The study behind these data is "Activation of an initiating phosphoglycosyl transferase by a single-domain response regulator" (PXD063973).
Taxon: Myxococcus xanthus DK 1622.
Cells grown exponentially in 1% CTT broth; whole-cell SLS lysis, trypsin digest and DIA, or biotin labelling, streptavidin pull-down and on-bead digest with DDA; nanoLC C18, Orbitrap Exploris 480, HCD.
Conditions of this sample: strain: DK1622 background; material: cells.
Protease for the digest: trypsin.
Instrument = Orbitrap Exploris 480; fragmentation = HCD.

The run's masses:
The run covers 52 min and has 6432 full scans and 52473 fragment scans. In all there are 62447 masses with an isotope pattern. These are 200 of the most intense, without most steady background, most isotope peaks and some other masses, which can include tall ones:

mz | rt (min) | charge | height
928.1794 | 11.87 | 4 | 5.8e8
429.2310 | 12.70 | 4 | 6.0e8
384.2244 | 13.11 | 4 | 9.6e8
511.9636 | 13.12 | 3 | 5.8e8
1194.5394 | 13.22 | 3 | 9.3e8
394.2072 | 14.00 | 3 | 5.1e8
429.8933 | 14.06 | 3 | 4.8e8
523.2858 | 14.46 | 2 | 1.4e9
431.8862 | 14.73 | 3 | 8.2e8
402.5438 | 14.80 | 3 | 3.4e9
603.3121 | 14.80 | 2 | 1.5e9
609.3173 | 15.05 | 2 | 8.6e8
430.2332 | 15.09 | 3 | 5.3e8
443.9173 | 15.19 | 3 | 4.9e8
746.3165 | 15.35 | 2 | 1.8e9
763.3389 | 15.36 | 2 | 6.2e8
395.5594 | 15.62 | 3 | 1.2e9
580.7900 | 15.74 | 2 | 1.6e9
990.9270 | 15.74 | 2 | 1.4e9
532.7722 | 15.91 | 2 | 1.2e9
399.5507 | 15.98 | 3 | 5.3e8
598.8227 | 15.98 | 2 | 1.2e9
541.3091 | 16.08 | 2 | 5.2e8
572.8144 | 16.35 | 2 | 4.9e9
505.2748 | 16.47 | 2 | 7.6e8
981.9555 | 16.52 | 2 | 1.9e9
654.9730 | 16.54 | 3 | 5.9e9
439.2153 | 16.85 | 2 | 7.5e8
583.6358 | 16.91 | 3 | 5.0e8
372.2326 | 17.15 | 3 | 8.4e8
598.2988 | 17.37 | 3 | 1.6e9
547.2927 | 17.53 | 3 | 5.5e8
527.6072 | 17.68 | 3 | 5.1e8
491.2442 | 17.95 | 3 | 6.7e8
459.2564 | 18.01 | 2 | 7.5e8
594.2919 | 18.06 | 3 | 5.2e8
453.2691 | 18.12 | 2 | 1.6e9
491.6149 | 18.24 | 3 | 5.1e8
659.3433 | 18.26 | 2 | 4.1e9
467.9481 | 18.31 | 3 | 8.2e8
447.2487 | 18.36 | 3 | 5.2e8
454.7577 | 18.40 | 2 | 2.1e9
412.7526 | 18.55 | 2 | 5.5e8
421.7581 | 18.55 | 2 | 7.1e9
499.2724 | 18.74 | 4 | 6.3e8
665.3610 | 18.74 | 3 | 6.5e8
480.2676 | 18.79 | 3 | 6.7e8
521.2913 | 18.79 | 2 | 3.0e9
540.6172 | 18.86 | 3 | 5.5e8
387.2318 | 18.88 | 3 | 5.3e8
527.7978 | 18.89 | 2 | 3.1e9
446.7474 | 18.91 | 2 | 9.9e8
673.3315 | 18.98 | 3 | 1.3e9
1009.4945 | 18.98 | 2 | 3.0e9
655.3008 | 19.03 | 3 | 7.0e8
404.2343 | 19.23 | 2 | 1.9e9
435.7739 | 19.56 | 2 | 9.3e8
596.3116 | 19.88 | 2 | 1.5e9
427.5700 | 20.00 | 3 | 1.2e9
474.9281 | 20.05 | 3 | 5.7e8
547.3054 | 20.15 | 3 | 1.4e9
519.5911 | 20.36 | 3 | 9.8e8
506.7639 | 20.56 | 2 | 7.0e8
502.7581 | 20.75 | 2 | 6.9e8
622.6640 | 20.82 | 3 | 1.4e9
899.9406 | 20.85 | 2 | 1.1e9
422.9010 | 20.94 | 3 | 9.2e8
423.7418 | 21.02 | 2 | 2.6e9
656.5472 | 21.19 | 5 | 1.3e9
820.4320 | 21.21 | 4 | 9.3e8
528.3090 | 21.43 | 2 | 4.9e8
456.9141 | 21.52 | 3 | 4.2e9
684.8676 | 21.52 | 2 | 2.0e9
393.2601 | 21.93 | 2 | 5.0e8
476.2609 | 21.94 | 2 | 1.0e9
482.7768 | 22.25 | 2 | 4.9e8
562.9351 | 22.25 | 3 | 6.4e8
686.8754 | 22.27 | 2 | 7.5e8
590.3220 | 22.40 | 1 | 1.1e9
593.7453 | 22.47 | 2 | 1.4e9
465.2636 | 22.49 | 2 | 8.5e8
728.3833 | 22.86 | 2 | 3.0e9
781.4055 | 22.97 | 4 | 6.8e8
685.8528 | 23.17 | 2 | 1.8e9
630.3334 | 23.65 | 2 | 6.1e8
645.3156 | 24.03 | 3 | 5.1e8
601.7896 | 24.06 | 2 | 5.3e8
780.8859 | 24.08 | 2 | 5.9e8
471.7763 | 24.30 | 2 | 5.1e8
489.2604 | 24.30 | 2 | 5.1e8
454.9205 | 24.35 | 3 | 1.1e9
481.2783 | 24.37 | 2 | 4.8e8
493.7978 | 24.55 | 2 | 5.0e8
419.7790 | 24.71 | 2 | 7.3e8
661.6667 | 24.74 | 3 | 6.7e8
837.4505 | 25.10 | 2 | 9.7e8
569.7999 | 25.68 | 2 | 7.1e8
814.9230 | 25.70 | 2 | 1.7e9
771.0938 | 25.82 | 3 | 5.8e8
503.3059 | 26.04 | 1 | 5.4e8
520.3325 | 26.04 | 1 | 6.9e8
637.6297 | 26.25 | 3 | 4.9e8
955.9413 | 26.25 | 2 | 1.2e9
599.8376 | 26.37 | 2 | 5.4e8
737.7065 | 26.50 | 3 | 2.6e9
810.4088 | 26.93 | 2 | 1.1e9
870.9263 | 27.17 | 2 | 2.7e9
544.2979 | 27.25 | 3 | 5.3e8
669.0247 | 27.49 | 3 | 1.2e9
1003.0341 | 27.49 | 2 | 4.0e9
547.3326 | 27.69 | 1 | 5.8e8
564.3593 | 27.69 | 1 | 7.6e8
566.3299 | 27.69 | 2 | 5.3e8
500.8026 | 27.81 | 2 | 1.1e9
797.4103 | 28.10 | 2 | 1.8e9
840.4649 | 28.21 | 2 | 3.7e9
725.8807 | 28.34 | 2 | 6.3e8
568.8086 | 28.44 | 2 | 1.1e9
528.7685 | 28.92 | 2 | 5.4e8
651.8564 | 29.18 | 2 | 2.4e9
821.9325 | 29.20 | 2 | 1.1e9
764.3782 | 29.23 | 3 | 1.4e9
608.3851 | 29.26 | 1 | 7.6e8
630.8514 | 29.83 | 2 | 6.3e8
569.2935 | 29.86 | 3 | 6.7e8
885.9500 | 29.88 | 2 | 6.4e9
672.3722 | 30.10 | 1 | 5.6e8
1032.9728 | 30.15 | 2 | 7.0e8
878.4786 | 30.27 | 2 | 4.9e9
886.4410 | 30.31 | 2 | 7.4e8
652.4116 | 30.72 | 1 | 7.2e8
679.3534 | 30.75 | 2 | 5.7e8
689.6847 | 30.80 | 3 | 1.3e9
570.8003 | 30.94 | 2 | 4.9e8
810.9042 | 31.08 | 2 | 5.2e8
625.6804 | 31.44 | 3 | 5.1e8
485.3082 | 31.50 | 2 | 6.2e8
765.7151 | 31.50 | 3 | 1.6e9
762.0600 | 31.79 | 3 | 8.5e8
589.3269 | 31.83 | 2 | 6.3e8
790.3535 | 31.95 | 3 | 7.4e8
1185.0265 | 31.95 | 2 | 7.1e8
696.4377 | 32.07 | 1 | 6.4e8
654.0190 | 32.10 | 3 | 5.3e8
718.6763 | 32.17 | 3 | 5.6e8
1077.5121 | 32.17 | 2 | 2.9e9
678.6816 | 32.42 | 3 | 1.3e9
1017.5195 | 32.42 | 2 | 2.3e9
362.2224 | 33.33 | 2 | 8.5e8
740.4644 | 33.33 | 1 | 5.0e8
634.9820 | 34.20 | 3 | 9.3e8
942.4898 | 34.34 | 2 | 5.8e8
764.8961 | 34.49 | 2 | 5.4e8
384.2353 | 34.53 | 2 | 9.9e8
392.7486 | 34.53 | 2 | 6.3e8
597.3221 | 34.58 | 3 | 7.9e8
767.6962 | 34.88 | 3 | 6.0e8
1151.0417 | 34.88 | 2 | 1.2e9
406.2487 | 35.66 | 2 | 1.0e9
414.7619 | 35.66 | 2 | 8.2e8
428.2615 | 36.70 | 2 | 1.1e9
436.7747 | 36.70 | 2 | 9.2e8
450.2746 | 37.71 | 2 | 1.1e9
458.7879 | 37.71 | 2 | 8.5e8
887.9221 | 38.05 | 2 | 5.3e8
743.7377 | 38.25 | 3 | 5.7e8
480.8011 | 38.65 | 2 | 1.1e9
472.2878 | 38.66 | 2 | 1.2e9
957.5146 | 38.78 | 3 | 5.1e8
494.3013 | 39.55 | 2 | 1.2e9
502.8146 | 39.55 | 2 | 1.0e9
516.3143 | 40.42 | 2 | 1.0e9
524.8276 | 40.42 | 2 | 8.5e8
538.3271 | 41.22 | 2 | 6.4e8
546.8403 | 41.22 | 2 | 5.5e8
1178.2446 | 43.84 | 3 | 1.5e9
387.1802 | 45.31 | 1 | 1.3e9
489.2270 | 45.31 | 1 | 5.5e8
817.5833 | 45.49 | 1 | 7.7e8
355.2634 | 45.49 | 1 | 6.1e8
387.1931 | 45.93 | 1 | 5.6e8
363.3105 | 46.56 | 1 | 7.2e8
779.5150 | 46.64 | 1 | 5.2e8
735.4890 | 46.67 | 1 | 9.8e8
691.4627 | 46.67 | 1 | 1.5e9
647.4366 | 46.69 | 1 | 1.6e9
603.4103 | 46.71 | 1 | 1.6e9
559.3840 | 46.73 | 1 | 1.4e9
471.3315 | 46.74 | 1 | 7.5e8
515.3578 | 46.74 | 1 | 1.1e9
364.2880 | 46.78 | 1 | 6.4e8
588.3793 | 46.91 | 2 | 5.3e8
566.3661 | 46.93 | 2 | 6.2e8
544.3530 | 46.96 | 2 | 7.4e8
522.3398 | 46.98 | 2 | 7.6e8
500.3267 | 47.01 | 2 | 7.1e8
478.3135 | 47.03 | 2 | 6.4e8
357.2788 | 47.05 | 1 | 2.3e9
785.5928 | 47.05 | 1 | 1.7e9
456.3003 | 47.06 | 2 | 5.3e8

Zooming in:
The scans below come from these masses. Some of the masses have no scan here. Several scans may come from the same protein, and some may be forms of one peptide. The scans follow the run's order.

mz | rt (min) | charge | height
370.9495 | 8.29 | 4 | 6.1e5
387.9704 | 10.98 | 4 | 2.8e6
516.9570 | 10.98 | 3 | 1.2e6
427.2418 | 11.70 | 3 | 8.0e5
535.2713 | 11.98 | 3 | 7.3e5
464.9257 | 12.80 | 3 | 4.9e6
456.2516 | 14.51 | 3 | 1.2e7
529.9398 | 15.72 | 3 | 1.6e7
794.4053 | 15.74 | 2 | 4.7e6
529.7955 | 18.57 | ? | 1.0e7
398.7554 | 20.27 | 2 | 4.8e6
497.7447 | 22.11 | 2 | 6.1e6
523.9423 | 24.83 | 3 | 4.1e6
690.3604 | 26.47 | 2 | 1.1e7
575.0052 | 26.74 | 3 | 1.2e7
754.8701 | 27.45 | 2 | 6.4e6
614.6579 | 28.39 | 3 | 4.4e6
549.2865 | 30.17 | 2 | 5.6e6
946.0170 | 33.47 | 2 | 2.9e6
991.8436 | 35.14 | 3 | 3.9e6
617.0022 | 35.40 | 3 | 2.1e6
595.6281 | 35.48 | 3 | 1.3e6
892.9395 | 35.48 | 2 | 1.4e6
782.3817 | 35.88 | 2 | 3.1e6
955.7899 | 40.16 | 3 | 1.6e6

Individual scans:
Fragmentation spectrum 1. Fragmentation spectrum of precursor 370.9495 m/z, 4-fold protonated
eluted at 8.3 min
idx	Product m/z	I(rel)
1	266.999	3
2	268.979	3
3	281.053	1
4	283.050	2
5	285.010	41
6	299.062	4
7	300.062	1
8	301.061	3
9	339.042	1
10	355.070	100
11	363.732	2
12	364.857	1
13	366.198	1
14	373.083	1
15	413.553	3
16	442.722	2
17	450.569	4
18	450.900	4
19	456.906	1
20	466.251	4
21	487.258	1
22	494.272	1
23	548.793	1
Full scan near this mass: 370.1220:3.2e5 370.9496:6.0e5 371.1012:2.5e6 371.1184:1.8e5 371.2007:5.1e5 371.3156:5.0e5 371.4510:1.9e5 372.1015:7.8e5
Putative IDs: {"LEAAHDKIHPGHR": "fairly high"}
Protein: Uncharacterized protein (MXAN_1453, Q1DCB3)
Fragment matches: 366.198 = y9(3+); 413.553 = y11(3+); 466.251 = y4; 548.793 = y9(2+)

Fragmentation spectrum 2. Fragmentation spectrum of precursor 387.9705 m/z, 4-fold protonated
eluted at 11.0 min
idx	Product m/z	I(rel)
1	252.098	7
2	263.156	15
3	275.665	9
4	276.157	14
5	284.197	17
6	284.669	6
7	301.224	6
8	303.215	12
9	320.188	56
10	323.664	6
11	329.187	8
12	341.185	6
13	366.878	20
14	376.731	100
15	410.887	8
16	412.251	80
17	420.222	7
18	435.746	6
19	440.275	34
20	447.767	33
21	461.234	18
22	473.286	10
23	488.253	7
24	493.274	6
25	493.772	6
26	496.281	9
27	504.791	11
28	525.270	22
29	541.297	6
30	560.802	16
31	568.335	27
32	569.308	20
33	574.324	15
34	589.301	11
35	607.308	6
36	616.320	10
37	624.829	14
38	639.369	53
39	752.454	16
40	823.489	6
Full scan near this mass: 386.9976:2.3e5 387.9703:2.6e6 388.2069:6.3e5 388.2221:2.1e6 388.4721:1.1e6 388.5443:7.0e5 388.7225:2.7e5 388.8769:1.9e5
Putative IDs: {"LVAQENAALAQHKR": "high"}
Protein: ABC transporter, ATP-binding protein (MXAN_2407, Q1D9P6)
Fragment matches: 276.157 = y4-NH3(2+); 284.197 = b3; 284.669 = y4(2+); 303.215 = y2; 320.188 = y5(2+); 376.731 = y6(2+); 412.251 = b4; 440.275 = y3; 447.767 = y8(2+); 496.281 = y9-NH3(2+); 504.791 = y9(2+); 541.297 = b5; 560.802 = y10-NH3(2+); 568.335 = y4; 569.308 = y10(2+); 624.829 = y11-NH3(2+); 639.369 = y5; 752.454 = y6; 823.489 = y7

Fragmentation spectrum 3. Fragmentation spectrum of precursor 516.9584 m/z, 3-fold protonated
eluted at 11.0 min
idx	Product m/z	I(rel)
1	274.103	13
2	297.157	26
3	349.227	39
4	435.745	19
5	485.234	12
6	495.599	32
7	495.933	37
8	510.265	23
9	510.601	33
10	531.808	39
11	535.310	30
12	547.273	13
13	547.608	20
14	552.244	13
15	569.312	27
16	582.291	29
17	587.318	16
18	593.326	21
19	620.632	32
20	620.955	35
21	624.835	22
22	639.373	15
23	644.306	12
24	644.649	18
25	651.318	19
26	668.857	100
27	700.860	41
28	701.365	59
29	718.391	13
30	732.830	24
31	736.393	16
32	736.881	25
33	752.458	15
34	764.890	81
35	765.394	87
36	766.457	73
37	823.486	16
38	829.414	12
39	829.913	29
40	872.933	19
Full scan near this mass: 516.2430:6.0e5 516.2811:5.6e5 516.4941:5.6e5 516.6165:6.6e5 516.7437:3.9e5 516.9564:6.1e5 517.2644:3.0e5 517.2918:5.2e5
The same neutral mass as scan 2, at another charge and at about the same time. The peaks in common include scan 2's y5, y6, y7 and y10(2+).
Putative IDs: {"LVAQENAALAQHKR": "fairly high"}
Protein: ABC transporter, ATP-binding protein (MXAN_2407, Q1D9P6)
Fragment matches: 569.312 = y10(2+); 624.835 = y11-NH3(2+); 639.373 = y5; 668.857 = y12(2+); 718.391 = y13(2+); 752.458 = y6; 823.486 = y7

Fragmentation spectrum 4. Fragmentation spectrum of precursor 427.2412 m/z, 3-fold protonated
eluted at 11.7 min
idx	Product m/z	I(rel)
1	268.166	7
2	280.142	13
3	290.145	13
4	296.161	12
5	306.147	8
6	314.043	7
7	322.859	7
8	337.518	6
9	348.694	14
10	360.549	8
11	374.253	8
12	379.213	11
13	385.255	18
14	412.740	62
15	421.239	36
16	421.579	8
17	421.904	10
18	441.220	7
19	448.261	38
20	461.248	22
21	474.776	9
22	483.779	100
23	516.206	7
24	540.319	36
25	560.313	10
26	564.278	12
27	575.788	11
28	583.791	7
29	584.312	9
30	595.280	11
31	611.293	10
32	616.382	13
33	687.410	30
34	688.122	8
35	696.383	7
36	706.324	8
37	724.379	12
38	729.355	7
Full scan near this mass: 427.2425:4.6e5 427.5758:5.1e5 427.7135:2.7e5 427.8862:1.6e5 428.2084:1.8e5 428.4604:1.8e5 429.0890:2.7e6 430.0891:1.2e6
Putative IDs: {"EALAAHAELAKR": "high"}
Protein: ABC transporter, ATP-binding protein (MXAN_2407, Q1D9P6)
Fragment matches: 280.142 = internal AAH; 296.161 = b3-H2O; 360.549 = y10(3+); 374.253 = y3; 412.740 = y7(2+); 421.239 = precursor-H2O(3+); 448.261 = y8(2+); 474.776 = y9-H2O(2+); 483.779 = y9(2+); 540.319 = y10(2+); 616.382 = y5; 687.410 = y6

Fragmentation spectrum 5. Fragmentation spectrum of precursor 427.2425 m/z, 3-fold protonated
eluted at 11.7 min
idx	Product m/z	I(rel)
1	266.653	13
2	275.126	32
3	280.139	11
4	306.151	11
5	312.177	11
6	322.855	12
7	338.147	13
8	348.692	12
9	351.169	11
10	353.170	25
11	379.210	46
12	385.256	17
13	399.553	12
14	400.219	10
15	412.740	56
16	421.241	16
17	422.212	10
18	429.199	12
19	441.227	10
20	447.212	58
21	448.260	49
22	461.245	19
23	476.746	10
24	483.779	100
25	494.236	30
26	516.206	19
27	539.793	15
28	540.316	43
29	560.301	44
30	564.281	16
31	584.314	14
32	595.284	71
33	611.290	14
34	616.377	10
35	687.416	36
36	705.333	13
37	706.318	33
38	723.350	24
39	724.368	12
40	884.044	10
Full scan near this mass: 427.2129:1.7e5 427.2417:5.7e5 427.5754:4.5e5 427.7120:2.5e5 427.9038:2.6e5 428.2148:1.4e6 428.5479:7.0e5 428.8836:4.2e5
Same precursor as scan 4 and at about the same time. Recurring here: scan 4's y5, y6, y7(2+), y8(2+), y9(2+) and y10(2+).
Putative IDs: {"EALAAHAELAKR": "high"}
Protein: ABC transporter, ATP-binding protein (MXAN_2407, Q1D9P6)
Fragment matches: 280.139 = internal AAH; 322.855 = y9(3+); 338.147 = internal HAE; 412.740 = y7(2+); 421.241 = precursor-H2O(3+); 448.260 = y8(2+); 483.779 = y9(2+); 540.316 = y10(2+); 616.377 = y5; 687.416 = y6

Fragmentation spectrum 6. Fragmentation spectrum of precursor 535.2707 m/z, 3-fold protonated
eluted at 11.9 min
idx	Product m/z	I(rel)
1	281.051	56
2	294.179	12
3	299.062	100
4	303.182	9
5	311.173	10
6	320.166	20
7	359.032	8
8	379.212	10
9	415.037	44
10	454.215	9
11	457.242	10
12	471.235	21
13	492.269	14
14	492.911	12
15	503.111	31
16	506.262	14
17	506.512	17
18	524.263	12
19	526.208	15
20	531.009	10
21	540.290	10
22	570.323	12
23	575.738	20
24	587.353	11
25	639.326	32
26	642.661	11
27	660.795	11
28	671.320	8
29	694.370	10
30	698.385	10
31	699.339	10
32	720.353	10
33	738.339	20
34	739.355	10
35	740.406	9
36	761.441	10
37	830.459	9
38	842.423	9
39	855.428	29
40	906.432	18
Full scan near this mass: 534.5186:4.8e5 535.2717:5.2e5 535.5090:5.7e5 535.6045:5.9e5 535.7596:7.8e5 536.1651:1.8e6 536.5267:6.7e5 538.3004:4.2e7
Putative IDs: {"AAKGELQPATEDM[Oxidation]VK": "fairly high"}
Protein: Uncharacterized protein (MXAN_1453, Q1DCB3)
Fragment matches: 311.173 = b4-NH3; 457.242 = b5; 570.323 = b6; 698.385 = b7; 720.353 = b14-H2O(2+); 738.339 = y6; 842.423 = y8-CH4SO; 906.432 = y8

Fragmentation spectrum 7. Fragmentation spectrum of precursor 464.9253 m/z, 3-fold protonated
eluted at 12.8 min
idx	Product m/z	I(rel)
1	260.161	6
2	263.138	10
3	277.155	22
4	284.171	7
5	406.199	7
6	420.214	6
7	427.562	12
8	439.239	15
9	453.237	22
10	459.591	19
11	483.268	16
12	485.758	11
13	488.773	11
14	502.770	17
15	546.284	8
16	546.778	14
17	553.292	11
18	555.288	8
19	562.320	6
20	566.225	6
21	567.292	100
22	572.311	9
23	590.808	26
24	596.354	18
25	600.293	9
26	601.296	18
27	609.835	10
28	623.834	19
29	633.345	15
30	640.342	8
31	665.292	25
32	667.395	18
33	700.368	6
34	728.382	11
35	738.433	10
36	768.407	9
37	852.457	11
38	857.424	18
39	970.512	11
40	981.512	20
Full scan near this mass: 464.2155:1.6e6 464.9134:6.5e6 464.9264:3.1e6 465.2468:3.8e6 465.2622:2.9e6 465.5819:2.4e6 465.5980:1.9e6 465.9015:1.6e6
Relative to scan 2, the neutral mass is about 156.10 Da lighter. Shifted by that mass: that scan's y3 to 284.171 (y2 here), y5 to 483.268 (y4 here), y6 to 596.354 (y5 here), y7 to 667.395 (y6 here).
Putative IDs: {"LVAQENAALAQHK": "high"}
Protein: ABC transporter, ATP-binding protein (MXAN_2407, Q1D9P6)
Fragment matches: 284.171 = y2; 483.268 = y4; 546.284 = y10-H2O(2+); 546.778 = y10-NH3(2+); 555.288 = y10(2+); 590.808 = y11(2+); 596.354 = y5; 623.834 = b12(2+); 640.342 = y12(2+); 667.395 = y6; 738.433 = y7; 852.457 = y8; 981.512 = y9

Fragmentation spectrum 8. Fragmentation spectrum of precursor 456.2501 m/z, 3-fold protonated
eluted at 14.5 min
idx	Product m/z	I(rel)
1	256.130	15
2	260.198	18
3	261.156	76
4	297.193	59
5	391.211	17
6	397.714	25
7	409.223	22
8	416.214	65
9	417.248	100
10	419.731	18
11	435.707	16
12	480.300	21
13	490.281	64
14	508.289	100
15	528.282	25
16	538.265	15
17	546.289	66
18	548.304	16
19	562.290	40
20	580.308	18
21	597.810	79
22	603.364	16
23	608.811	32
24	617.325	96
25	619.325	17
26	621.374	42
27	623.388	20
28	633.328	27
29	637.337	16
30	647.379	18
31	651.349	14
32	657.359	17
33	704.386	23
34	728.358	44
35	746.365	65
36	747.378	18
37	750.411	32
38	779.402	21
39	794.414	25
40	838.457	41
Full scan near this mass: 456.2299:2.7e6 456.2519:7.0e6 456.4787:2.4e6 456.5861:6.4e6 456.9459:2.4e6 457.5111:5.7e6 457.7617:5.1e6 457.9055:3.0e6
Putative IDs: {"LGHTVIEAEGVNK": "high"}
Protein: ABC transporter, ATP-binding protein (MXAN_2407, Q1D9P6)
Fragment matches: 261.156 = y2; 391.211 = b4-H2O; 409.223 = b4; 417.248 = y4; 490.281 = b5-H2O; 508.289 = b5; 528.282 = y5-H2O; 546.289 = y5; 603.364 = b6-H2O; 617.325 = y6; 621.374 = b6; 728.358 = y7-H2O; 746.365 = y7; 750.411 = b7

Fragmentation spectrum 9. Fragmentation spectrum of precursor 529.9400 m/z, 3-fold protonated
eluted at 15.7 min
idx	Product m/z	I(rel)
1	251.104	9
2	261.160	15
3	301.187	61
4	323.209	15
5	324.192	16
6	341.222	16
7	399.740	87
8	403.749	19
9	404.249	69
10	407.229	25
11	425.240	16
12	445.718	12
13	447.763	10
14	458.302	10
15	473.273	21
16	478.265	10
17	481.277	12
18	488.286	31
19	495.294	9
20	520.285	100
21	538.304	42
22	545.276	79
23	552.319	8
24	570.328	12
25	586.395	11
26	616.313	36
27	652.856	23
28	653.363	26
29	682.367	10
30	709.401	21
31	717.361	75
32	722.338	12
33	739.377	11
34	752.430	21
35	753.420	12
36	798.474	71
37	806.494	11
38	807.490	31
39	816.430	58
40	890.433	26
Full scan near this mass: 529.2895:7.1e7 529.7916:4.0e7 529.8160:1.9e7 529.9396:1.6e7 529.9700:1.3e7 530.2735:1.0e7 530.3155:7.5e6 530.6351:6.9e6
Compared with scan 6, this peptide measures about 15.99 Da lighter. Recurring here: that scan's b6. Shifted by that mass: that scan's y6 to 722.338, y8 to 890.433.
Putative IDs: {"AAKGELQPATEDMVK": "low"}
Protein: Uncharacterized protein (MXAN_1453, Q1DCB3), if the peptide is right
Fragment matches: 445.718 = y8(2+); 552.319 = b6-H2O; 570.328 = b6; 722.338 = y6; 890.433 = y8
Probably co-isolated: QLVTAPM[Oxidation]PGK, 2+, precursor 529.29. Ions: 301.187 = y3; 545.276 = y5; 616.313 = y6; 717.361 = y7; 816.430 = y8

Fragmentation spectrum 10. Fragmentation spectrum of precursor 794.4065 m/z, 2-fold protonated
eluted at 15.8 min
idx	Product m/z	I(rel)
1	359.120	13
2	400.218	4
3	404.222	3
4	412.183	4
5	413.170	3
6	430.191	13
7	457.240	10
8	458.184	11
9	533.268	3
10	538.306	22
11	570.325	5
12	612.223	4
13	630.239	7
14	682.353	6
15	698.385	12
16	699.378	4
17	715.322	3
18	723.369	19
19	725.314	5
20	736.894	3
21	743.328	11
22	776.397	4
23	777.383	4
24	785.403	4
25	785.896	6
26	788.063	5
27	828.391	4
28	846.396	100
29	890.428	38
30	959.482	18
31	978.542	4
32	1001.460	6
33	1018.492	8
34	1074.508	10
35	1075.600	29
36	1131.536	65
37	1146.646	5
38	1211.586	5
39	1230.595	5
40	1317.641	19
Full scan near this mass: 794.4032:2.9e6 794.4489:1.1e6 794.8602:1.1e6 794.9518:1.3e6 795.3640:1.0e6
Relative to scan 6, this peptide measures about 15.99 Da lighter. Shared peaks include scan 6's b5, b6 and b7. Shifted by that mass: that scan's y8 to 890.428.
Putative IDs: {"AAKGELQPATEDMVK": "fairly high"}
Protein: Uncharacterized protein (MXAN_1453, Q1DCB3)
Fragment matches: 457.240 = b5; 570.325 = b6; 698.385 = b7; 723.369 = y13(2+); 785.403 = precursor-H2O(2+); 785.896 = precursor-NH3(2+); 890.428 = y8; 1001.460 = y9-NH3; 1018.492 = y9; 1211.586 = b12; 1317.641 = y12
Probably co-isolated: GGEDVGDIPSEEGTAR, 2+, precursor 794.86. Ions: 359.120 = b4; 404.222 = y4; 533.268 = y5; 630.239 = b7; 846.396 = y8; 959.482 = y9; 1074.508 = y10; 1131.536 = y11; 1230.595 = y12

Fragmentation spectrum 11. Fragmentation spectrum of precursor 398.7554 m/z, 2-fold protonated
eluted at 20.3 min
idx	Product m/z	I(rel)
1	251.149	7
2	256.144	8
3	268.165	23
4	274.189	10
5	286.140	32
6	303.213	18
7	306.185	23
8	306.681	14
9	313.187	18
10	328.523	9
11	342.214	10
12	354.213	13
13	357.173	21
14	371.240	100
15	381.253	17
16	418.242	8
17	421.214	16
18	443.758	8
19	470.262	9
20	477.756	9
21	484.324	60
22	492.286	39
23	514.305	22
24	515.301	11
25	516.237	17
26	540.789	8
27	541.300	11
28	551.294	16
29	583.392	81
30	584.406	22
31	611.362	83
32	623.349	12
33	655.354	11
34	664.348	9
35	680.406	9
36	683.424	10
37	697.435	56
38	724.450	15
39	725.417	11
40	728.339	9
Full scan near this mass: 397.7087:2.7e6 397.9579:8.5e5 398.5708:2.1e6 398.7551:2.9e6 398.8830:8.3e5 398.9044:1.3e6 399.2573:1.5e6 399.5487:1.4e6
Putative IDs: {"VNVLPVR": "fairly high"}
Protein: Sigma-54 dependent transcriptional regulator (MXAN_5680, Q1D0K5)
Fragment matches: 274.189 = y2; 313.187 = b3; 354.213 = y3-NH3; 371.240 = y3; 484.324 = y4; 583.392 = y5; 680.406 = y6-NH3; 697.435 = y6

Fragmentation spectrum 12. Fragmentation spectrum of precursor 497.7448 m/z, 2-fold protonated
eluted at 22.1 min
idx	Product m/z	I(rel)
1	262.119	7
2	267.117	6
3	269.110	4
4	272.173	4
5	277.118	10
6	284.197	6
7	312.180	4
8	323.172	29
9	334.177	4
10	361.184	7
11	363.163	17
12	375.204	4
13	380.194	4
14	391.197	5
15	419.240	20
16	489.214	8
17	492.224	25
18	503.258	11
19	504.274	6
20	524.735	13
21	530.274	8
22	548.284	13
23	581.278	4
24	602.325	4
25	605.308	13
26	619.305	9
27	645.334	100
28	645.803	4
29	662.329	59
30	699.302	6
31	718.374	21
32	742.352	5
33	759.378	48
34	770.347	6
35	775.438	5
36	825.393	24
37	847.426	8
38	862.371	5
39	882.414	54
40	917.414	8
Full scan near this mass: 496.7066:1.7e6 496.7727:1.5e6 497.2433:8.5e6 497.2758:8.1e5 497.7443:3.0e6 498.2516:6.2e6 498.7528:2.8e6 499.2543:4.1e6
Putative IDs: {"FEVDDLTR": "fairly high"}
Protein: DUF4440 domain-containing protein (MXAN_3853, Q1D5N8)
Fragment matches: 277.118 = b2; 504.274 = y4; 619.305 = y5; 718.374 = y6; 847.426 = y7
Probably co-isolated: LGYGIMDAR, 2+, precursor 498.25. Ions: 334.177 = b3; 361.184 = y3; 391.197 = b4; 492.224 = y4; 605.308 = y5; 662.329 = y6; 825.393 = y7; 882.414 = y8

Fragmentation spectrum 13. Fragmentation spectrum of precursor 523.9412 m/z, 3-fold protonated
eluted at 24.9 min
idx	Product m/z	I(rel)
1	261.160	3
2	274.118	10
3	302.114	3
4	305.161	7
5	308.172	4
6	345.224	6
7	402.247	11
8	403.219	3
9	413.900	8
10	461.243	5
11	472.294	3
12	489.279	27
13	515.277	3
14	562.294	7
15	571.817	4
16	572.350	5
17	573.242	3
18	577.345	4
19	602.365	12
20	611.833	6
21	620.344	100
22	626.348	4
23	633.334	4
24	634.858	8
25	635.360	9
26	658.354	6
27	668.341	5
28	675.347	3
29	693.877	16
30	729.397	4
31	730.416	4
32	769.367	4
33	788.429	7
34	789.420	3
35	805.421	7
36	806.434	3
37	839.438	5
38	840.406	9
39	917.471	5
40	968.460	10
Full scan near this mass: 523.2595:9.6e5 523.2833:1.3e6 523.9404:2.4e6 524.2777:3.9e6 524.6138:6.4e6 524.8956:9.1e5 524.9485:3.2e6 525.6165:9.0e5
Putative IDs: {"DWDRPVAQLSGGLR": "high"}
Protein: ABC transporter, ATP-binding protein (MXAN_2407, Q1D9P6)
Fragment matches: 274.118 = a2; 302.114 = b2; 345.224 = y3; 402.247 = y4; 489.279 = y5; 573.242 = b4; 577.345 = y11(2+); 602.365 = y6; 626.348 = y12-NH3(2+); 634.858 = y12(2+); 635.360 = y12(2+) 13C; 730.416 = y7; 769.367 = b6; 840.406 = b7; 968.460 = b8

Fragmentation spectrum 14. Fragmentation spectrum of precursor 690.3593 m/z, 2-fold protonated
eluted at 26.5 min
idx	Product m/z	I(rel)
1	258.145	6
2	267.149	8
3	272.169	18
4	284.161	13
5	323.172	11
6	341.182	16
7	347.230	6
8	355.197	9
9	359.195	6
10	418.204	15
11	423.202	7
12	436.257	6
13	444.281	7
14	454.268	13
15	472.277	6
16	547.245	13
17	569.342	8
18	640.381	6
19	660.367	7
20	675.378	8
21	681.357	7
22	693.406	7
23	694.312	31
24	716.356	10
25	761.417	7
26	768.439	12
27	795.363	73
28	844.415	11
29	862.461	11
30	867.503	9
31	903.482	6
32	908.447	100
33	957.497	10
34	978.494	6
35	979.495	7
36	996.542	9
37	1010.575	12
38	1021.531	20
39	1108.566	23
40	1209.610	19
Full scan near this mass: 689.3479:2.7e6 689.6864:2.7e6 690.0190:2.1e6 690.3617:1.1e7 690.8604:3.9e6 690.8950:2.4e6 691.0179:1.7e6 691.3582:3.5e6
Putative IDs: {"VATSILTFEGEGR": "high"}
Protein: ABC transporter, ATP-binding protein (MXAN_2407, Q1D9P6)
Fragment matches: 341.182 = b4-H2O; 359.195 = b4; 418.204 = y4; 444.281 = a5; 454.268 = b5-H2O; 472.277 = b5; 547.245 = y5; 681.357 = precursor-H2O(2+); 694.312 = y6; 795.363 = y7; 908.447 = y8; 1021.531 = y9; 1108.566 = y10; 1209.610 = y11
Probably co-isolated: MKIGVMFGNPETTTGGNALK, 3+, precursor 689.35. Ions: 660.367 = y7; 761.417 = y8; 862.461 = y9; 978.494 = b9

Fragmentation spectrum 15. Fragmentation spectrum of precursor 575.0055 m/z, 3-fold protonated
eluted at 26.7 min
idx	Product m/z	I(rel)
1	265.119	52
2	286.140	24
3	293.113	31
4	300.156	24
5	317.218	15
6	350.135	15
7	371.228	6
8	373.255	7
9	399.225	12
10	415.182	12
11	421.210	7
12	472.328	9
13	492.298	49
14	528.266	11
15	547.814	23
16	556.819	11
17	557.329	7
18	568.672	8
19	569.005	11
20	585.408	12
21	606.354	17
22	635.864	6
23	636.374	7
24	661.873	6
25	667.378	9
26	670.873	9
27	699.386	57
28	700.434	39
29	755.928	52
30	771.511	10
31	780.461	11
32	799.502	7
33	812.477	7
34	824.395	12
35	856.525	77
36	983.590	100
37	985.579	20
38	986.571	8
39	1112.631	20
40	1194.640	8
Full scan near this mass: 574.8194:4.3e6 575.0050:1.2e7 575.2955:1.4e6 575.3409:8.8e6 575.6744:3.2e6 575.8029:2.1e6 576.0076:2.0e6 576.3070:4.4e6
Putative IDs: {"VLLGEVEPDGGKLVIGK": "high"}
Protein: ABC transporter, ATP-binding protein (MXAN_2407, Q1D9P6)
Fragment matches: 286.140 = internal GEV; 300.156 = internal LGE; 317.218 = y3; 399.225 = internal LGEV; 415.182 = internal GEVE; 492.298 = y10(2+); 547.814 = y11-H2O(2+); 556.819 = y11(2+); 569.005 = precursor-H2O(3+); 606.354 = y12(2+); 661.873 = y13-H2O(2+); 670.873 = y13(2+); 699.386 = y14(2+); 755.928 = y15(2+); 771.511 = y8; 812.477 = y16(2+); 983.590 = y10; 1112.631 = y11; 1194.640 = b12
Probably co-isolated: YEGVDLVVVR, 2+, precursor 574.82. Ions: 293.113 = b2; 350.135 = b3; 373.255 = y3; 472.328 = y4; 585.408 = y5; 700.434 = y6; 799.502 = y7; 856.525 = y8

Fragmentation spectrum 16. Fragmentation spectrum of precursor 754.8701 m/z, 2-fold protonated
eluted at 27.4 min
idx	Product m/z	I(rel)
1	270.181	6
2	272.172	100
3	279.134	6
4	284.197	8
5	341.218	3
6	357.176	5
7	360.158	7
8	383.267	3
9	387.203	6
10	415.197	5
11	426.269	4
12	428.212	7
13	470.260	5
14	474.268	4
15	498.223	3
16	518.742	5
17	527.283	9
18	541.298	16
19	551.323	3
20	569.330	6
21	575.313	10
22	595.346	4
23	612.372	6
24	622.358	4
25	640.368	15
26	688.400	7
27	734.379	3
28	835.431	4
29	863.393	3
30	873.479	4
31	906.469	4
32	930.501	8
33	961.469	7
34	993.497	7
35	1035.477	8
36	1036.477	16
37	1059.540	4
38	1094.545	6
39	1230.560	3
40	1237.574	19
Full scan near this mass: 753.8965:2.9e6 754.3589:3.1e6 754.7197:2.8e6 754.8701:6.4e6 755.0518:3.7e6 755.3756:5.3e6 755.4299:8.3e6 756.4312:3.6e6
Putative IDs: not identified

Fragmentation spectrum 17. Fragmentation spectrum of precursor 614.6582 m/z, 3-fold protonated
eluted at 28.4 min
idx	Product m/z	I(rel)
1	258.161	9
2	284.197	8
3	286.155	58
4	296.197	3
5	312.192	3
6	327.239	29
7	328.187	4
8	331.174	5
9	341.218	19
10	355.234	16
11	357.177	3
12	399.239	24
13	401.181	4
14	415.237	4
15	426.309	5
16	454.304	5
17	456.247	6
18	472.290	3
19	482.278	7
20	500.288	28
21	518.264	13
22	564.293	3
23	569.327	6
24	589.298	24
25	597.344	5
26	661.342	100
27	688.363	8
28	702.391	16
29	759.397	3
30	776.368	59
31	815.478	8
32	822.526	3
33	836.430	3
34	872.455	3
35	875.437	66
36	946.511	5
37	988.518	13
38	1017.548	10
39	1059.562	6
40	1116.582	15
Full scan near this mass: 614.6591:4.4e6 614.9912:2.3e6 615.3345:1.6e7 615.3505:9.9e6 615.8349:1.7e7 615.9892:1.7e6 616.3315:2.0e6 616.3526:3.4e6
Putative IDs: {"VAEVQKELDAAVAEVDR": "fairly high"}
Protein: ABC transporter, ATP-binding protein (MXAN_2407, Q1D9P6)
Fragment matches: 328.187 = b6(2+); 518.264 = y4; 589.298 = y5; 688.363 = y6; 759.397 = y7; 836.430 = y15(2+)
Probably co-isolated: IGAIVDPFANGR, 2+, precursor 615.33. Ions: 355.234 = b4; 454.304 = b5; 564.293 = y5; 569.327 = b6; 661.342 = y6; 776.368 = y7; 875.437 = y8; 988.518 = y9; 1059.562 = y10; 1116.582 = y11

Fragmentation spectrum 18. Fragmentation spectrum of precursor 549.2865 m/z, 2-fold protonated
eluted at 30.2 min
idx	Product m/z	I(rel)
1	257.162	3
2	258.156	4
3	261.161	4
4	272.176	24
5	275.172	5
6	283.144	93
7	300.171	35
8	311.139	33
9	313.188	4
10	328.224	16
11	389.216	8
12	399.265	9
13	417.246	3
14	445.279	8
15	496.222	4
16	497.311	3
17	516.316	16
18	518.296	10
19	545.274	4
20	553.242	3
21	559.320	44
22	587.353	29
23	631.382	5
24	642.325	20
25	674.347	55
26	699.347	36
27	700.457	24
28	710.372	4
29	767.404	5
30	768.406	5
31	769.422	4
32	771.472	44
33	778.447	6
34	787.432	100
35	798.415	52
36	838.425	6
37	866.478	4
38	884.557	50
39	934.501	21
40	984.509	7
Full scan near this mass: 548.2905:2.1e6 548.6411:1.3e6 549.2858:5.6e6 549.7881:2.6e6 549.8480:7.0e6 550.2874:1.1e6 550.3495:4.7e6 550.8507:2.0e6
Putative IDs: {"YFLDGLVDR": "high"}
Protein: ABC transporter, ATP-binding protein (MXAN_2407, Q1D9P6)
Fragment matches: 261.161 = internal FL; 283.144 = a2; 311.139 = b2; 389.216 = y3; 559.320 = y5; 674.347 = y6; 769.422 = y7-H2O; 787.432 = y7; 934.501 = y8
Probably co-isolated: TLLAIAAGLQK, 2+, precursor 549.85. Ions: 275.172 = y2; 328.224 = b3; 445.279 = y4; 516.316 = y5; 587.353 = y6; 771.472 = y8; 884.557 = y9

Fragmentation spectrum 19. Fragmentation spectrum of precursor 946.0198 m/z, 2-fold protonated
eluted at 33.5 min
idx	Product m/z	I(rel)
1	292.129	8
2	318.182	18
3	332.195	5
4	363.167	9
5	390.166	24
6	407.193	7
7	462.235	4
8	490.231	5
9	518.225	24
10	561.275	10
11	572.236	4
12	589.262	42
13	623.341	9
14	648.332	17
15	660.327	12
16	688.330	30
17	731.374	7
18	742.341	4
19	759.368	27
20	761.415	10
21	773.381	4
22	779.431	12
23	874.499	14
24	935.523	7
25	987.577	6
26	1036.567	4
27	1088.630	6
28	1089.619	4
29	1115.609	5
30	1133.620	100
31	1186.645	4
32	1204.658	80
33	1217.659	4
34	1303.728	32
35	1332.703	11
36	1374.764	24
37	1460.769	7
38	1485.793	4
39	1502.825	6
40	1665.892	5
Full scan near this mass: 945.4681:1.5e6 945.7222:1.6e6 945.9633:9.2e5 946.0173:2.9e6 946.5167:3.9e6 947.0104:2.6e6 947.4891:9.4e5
Putative IDs: {"VFALQDETILISGATGAGK": "fairly high"}
Protein: Sigma-54 dependent transcriptional regulator (MXAN_5680, Q1D0K5)
Fragment matches: 318.182 = b3; 332.195 = y4; 648.332 = y8; 761.415 = y9; 874.499 = y10; 987.577 = y11; 1088.630 = y12; 1332.703 = y14; 1460.769 = y15

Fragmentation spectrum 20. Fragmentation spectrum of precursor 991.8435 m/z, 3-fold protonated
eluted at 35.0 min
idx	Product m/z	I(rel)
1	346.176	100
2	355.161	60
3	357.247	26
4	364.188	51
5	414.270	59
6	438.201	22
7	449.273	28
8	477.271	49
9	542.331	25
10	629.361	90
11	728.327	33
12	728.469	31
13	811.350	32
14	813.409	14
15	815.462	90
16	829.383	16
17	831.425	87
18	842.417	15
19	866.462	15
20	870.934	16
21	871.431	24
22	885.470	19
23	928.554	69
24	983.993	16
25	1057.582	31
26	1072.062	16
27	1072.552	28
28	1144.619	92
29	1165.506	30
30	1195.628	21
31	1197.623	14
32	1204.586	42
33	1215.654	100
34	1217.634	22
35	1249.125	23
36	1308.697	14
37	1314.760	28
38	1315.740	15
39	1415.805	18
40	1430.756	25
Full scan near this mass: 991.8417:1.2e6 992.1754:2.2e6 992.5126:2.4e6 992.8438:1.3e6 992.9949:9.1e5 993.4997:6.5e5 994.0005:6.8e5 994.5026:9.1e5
Putative IDs: {"VTYLPQEPEFPEGATVASELSVSQGPLK": "fairly high"}
Protein: ABC transporter, ATP-binding protein (MXAN_2407, Q1D9P6)
Fragment matches: 346.176 = b3-H2O; 355.161 = internal PQE; 357.247 = y3; 364.188 = b3; 414.270 = y4; 449.273 = a4; 477.271 = b4; 542.331 = y5; 629.361 = y6; 728.327 = internal PQEPEF; 813.409 = b7-H2O; 815.462 = y8; 831.425 = b7; 885.470 = y18(2+); 928.554 = y9; 1057.582 = y10; 1072.062 = y21(2+); 1144.619 = y11; 1204.586 = b10; 1215.654 = y12; 1249.125 = y24(2+)

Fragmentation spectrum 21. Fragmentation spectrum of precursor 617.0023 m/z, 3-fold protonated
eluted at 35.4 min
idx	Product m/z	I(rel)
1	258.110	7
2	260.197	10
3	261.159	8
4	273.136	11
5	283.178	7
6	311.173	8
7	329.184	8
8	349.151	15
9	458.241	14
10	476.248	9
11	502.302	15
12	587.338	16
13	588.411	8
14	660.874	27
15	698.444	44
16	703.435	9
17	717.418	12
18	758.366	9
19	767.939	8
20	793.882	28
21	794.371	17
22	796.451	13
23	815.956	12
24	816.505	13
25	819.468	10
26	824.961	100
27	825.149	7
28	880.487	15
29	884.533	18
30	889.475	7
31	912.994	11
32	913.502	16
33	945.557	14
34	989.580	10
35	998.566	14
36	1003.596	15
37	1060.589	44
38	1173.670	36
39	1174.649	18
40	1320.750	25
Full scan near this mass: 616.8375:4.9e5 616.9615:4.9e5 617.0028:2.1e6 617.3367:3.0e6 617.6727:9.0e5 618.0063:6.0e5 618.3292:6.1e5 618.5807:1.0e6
Putative IDs: {"AEGGTLFIDEIDKLSLK": "high"}
Protein: Sigma-54 dependent transcriptional regulator (MXAN_5680, Q1D0K5)
Fragment matches: 258.110 = b3; 260.197 = y2; 261.159 = internal LF; 329.184 = internal GGTL; 587.338 = y10(2+); 588.411 = y5; 660.874 = y11(2+); 703.435 = y6; 717.418 = y12(2+); 767.939 = y13(2+); 796.451 = y14(2+); 815.956 = y15-H2O(2+); 824.961 = y15(2+); 880.487 = y16-H2O(2+); 889.475 = y16(2+); 945.557 = y8; 1060.589 = y9; 1173.670 = y10; 1320.750 = y11

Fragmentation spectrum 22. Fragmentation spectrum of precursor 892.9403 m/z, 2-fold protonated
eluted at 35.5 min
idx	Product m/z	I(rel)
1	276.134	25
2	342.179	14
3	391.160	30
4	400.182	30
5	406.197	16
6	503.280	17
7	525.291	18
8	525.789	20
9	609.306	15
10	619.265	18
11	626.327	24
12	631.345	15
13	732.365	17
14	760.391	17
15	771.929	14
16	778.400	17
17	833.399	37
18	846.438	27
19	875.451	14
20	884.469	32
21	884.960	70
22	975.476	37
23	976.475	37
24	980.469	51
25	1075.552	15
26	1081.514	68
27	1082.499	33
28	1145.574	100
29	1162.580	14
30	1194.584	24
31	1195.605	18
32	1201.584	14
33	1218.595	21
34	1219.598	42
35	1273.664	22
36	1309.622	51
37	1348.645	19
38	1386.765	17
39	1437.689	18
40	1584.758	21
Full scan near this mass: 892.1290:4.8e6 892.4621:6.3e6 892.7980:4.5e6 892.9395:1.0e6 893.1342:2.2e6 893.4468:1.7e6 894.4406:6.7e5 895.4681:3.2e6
Putative IDs: {"TVFQDLTFTIEEGER": "high"}
Protein: ABC transporter, ATP-binding protein (MXAN_2407, Q1D9P6)
Fragment matches: 391.160 = internal FQD; 619.265 = y5; 732.365 = y6; 833.399 = y7; 980.469 = y8; 1081.514 = y9; 1194.584 = y10; 1309.622 = y11; 1437.689 = y12; 1584.758 = y13
Probably co-isolated: NVQANVVGATIFLEGSVESQQDLQK, 3+, precursor 892.13. Ions: 342.179 = b3; 503.280 = y4; 626.327 = b6; 631.345 = y5; 975.476 = y8; 1218.595 = y11

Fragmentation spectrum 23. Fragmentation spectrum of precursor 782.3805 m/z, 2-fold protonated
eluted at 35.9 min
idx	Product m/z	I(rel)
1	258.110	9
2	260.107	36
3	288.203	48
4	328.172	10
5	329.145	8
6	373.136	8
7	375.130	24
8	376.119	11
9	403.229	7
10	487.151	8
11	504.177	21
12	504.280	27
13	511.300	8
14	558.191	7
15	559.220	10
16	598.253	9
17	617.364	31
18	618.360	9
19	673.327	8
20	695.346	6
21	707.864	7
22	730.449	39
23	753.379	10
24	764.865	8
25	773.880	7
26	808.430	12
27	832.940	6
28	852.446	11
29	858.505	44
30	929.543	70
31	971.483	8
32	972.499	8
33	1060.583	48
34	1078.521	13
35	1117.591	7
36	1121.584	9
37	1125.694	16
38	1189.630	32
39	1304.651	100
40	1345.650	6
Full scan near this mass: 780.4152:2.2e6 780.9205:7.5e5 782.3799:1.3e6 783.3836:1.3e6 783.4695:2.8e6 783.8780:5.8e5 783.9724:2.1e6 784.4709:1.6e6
Putative IDs: {"MQDEMAQLLTDLR": "high"}
Protein: Sigma-54 dependent transcriptional regulator (MXAN_5680, Q1D0K5)
Fragment matches: 260.107 = b2; 288.203 = y2; 373.136 = internal QDE; 375.130 = b3; 376.119 = internal DEM; 403.229 = y3; 487.151 = b4-NH3; 504.177 = b4; 504.280 = y4; 617.364 = y5; 730.449 = y6; 858.505 = y7; 929.543 = y8; 1060.583 = y9; 1189.630 = y10; 1304.651 = y11

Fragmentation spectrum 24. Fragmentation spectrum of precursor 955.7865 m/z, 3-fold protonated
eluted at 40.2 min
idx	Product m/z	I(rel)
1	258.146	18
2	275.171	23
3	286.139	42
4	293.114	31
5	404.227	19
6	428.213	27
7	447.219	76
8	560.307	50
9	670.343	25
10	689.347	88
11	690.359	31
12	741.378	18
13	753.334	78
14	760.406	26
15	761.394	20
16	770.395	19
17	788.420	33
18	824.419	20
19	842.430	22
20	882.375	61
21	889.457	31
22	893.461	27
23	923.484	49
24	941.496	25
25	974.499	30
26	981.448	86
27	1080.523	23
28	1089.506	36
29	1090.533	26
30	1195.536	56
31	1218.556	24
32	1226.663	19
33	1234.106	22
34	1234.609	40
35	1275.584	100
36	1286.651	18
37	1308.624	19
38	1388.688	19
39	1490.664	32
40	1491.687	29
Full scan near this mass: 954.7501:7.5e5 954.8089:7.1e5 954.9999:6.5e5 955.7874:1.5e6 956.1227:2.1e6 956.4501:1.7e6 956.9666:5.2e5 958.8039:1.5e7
Putative IDs: {"AQLDLEATVYEAASQGEDWVELGDQK": "high"}
Protein: ABC transporter, ATP-binding protein (MXAN_2407, Q1D9P6)
Fragment matches: 258.146 = y2-NH3; 275.171 = y2; 293.114 = internal YE; 428.213 = b4; 447.219 = y4; 560.307 = y5; 670.343 = b6; 689.347 = y6; 741.378 = b7; 770.395 = y7-H2O; 788.420 = y7; 824.419 = b8-H2O; 842.430 = b8; 923.484 = b9-H2O; 941.496 = b9; 974.499 = y8; 1089.506 = y9; 1218.556 = y10; 1275.584 = y11; 1286.651 = b12-H2O; 1490.664 = y13
Probably co-isolated: EGVITVEEAKGLETTLDVVEGMQFDR, 3+, precursor 955.81. Ions: 286.139 = b3; 753.334 = y6; 882.375 = y7; 981.448 = y8; 1195.536 = y10; 1226.663 = b12; 1308.624 = y11

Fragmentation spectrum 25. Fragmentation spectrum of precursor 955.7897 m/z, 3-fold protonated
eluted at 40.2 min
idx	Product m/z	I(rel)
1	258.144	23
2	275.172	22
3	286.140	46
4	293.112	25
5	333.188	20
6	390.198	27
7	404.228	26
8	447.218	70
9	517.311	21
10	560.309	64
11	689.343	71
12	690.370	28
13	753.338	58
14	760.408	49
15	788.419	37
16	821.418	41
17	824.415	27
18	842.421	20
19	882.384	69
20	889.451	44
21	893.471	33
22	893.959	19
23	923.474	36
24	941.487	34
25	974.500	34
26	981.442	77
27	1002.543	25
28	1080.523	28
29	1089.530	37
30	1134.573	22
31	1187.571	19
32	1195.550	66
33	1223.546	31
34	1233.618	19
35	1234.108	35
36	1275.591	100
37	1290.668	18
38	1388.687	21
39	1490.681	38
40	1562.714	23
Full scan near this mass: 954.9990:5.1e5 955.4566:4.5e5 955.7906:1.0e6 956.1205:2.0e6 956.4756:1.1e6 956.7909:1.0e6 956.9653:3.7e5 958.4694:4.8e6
Same precursor as scan 24 and at about the same time. Shared peaks include that scan's y4, y5, y6, y7, y8, y9, y11 and y13.
Putative IDs: {"AQLDLEATVYEAASQGEDWVELGDQK": "high"}
Protein: ABC transporter, ATP-binding protein (MXAN_2407, Q1D9P6)
Fragment matches: 258.144 = y2-NH3; 275.172 = y2; 293.112 = internal YE; 390.198 = y3; 447.218 = y4; 560.309 = y5; 689.343 = y6; 788.419 = y7; 824.415 = b8-H2O; 842.421 = b8; 923.474 = b9-H2O; 941.487 = b9; 974.500 = y8; 1089.530 = y9; 1233.618 = b11; 1275.591 = y11; 1490.681 = y13
Probably co-isolated: EGVITVEEAKGLETTLDVVEGMQFDR, 3+, precursor 955.81. Ions: 286.140 = b3; 753.338 = y6; 882.384 = y7; 981.442 = y8; 1080.523 = y9; 1195.550 = y10

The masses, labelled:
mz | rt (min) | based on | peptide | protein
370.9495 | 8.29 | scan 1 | LEAAHDKIHPGHR | Uncharacterized protein (Q1DCB3)
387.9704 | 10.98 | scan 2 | LVAQENAALAQHKR | ABC transporter, ATP-binding protein (Q1D9P6)
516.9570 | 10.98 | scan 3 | LVAQENAALAQHKR | ABC transporter, ATP-binding protein (Q1D9P6)
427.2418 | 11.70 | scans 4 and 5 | EALAAHAELAKR | ABC transporter, ATP-binding protein (Q1D9P6)
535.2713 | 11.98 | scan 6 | AAKGELQPATEDM[Oxidation]VK | Uncharacterized protein (Q1DCB3)
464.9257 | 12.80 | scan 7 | LVAQENAALAQHK | ABC transporter, ATP-binding protein (Q1D9P6)
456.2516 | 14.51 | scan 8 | LGHTVIEAEGVNK | ABC transporter, ATP-binding protein (Q1D9P6)
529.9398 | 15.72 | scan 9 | AAKGELQPATEDMVK (uncertain) | Uncharacterized protein (Q1DCB3), if the peptide is right
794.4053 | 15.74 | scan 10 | AAKGELQPATEDMVK | Uncharacterized protein (Q1DCB3)
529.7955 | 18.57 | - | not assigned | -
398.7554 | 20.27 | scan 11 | VNVLPVR | Sigma-54 dependent transcriptional regulator (Q1D0K5)
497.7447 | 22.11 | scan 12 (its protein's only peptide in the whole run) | FEVDDLTR | DUF4440 domain-containing protein (Q1D5N8) (rests on one peptide)
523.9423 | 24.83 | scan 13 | DWDRPVAQLSGGLR | ABC transporter, ATP-binding protein (Q1D9P6)
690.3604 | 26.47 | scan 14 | VATSILTFEGEGR | ABC transporter, ATP-binding protein (Q1D9P6)
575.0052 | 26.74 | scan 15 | VLLGEVEPDGGKLVIGK | ABC transporter, ATP-binding protein (Q1D9P6)
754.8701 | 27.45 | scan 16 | not assigned | -
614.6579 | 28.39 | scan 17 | VAEVQKELDAAVAEVDR | ABC transporter, ATP-binding protein (Q1D9P6)
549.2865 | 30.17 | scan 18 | YFLDGLVDR | ABC transporter, ATP-binding protein (Q1D9P6)
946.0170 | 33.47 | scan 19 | VFALQDETILISGATGAGK | Sigma-54 dependent transcriptional regulator (Q1D0K5)
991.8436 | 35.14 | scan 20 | VTYLPQEPEFPEGATVASELSVSQGPLK | ABC transporter, ATP-binding protein (Q1D9P6)
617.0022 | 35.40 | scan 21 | AEGGTLFIDEIDKLSLK | Sigma-54 dependent transcriptional regulator (Q1D0K5)
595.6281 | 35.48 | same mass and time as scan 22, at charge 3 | TVFQDLTFTIEEGER | ABC transporter, ATP-binding protein (Q1D9P6)
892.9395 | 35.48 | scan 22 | TVFQDLTFTIEEGER | ABC transporter, ATP-binding protein (Q1D9P6)
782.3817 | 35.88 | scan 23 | MQDEMAQLLTDLR | Sigma-54 dependent transcriptional regulator (Q1D0K5)
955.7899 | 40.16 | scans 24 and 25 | AQLDLEATVYEAASQGEDWVELGDQK | ABC transporter, ATP-binding protein (Q1D9P6)

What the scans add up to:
- Scans 1, 6 and 10: 2 peptides of Uncharacterized protein (MXAN_1453, Q1DCB3). These scans cover residues 209-223 and 301-313 of its 317 residues. Scan 9 may belong here too.
- Scans 2, 3, 4, 5, 7, 8, 13, 14, 15, 17, 18, 20, 22, 24 and 25: 12 peptides of ABC transporter, ATP-binding protein (MXAN_2407, Q1D9P6). These scans cover residues 17-31, 68-107, 153-166, 218-226, 251-264, 318-330, 367-383, 395-420, 506-518 and 610-626 of its 642 residues.
- Scans 11, 19, 21 and 23: 4 peptides of Sigma-54 dependent transcriptional regulator (MXAN_5680, Q1D0K5). These scans cover residues 94-106, 320-338, 395-411 and 466-472 of its 667 residues.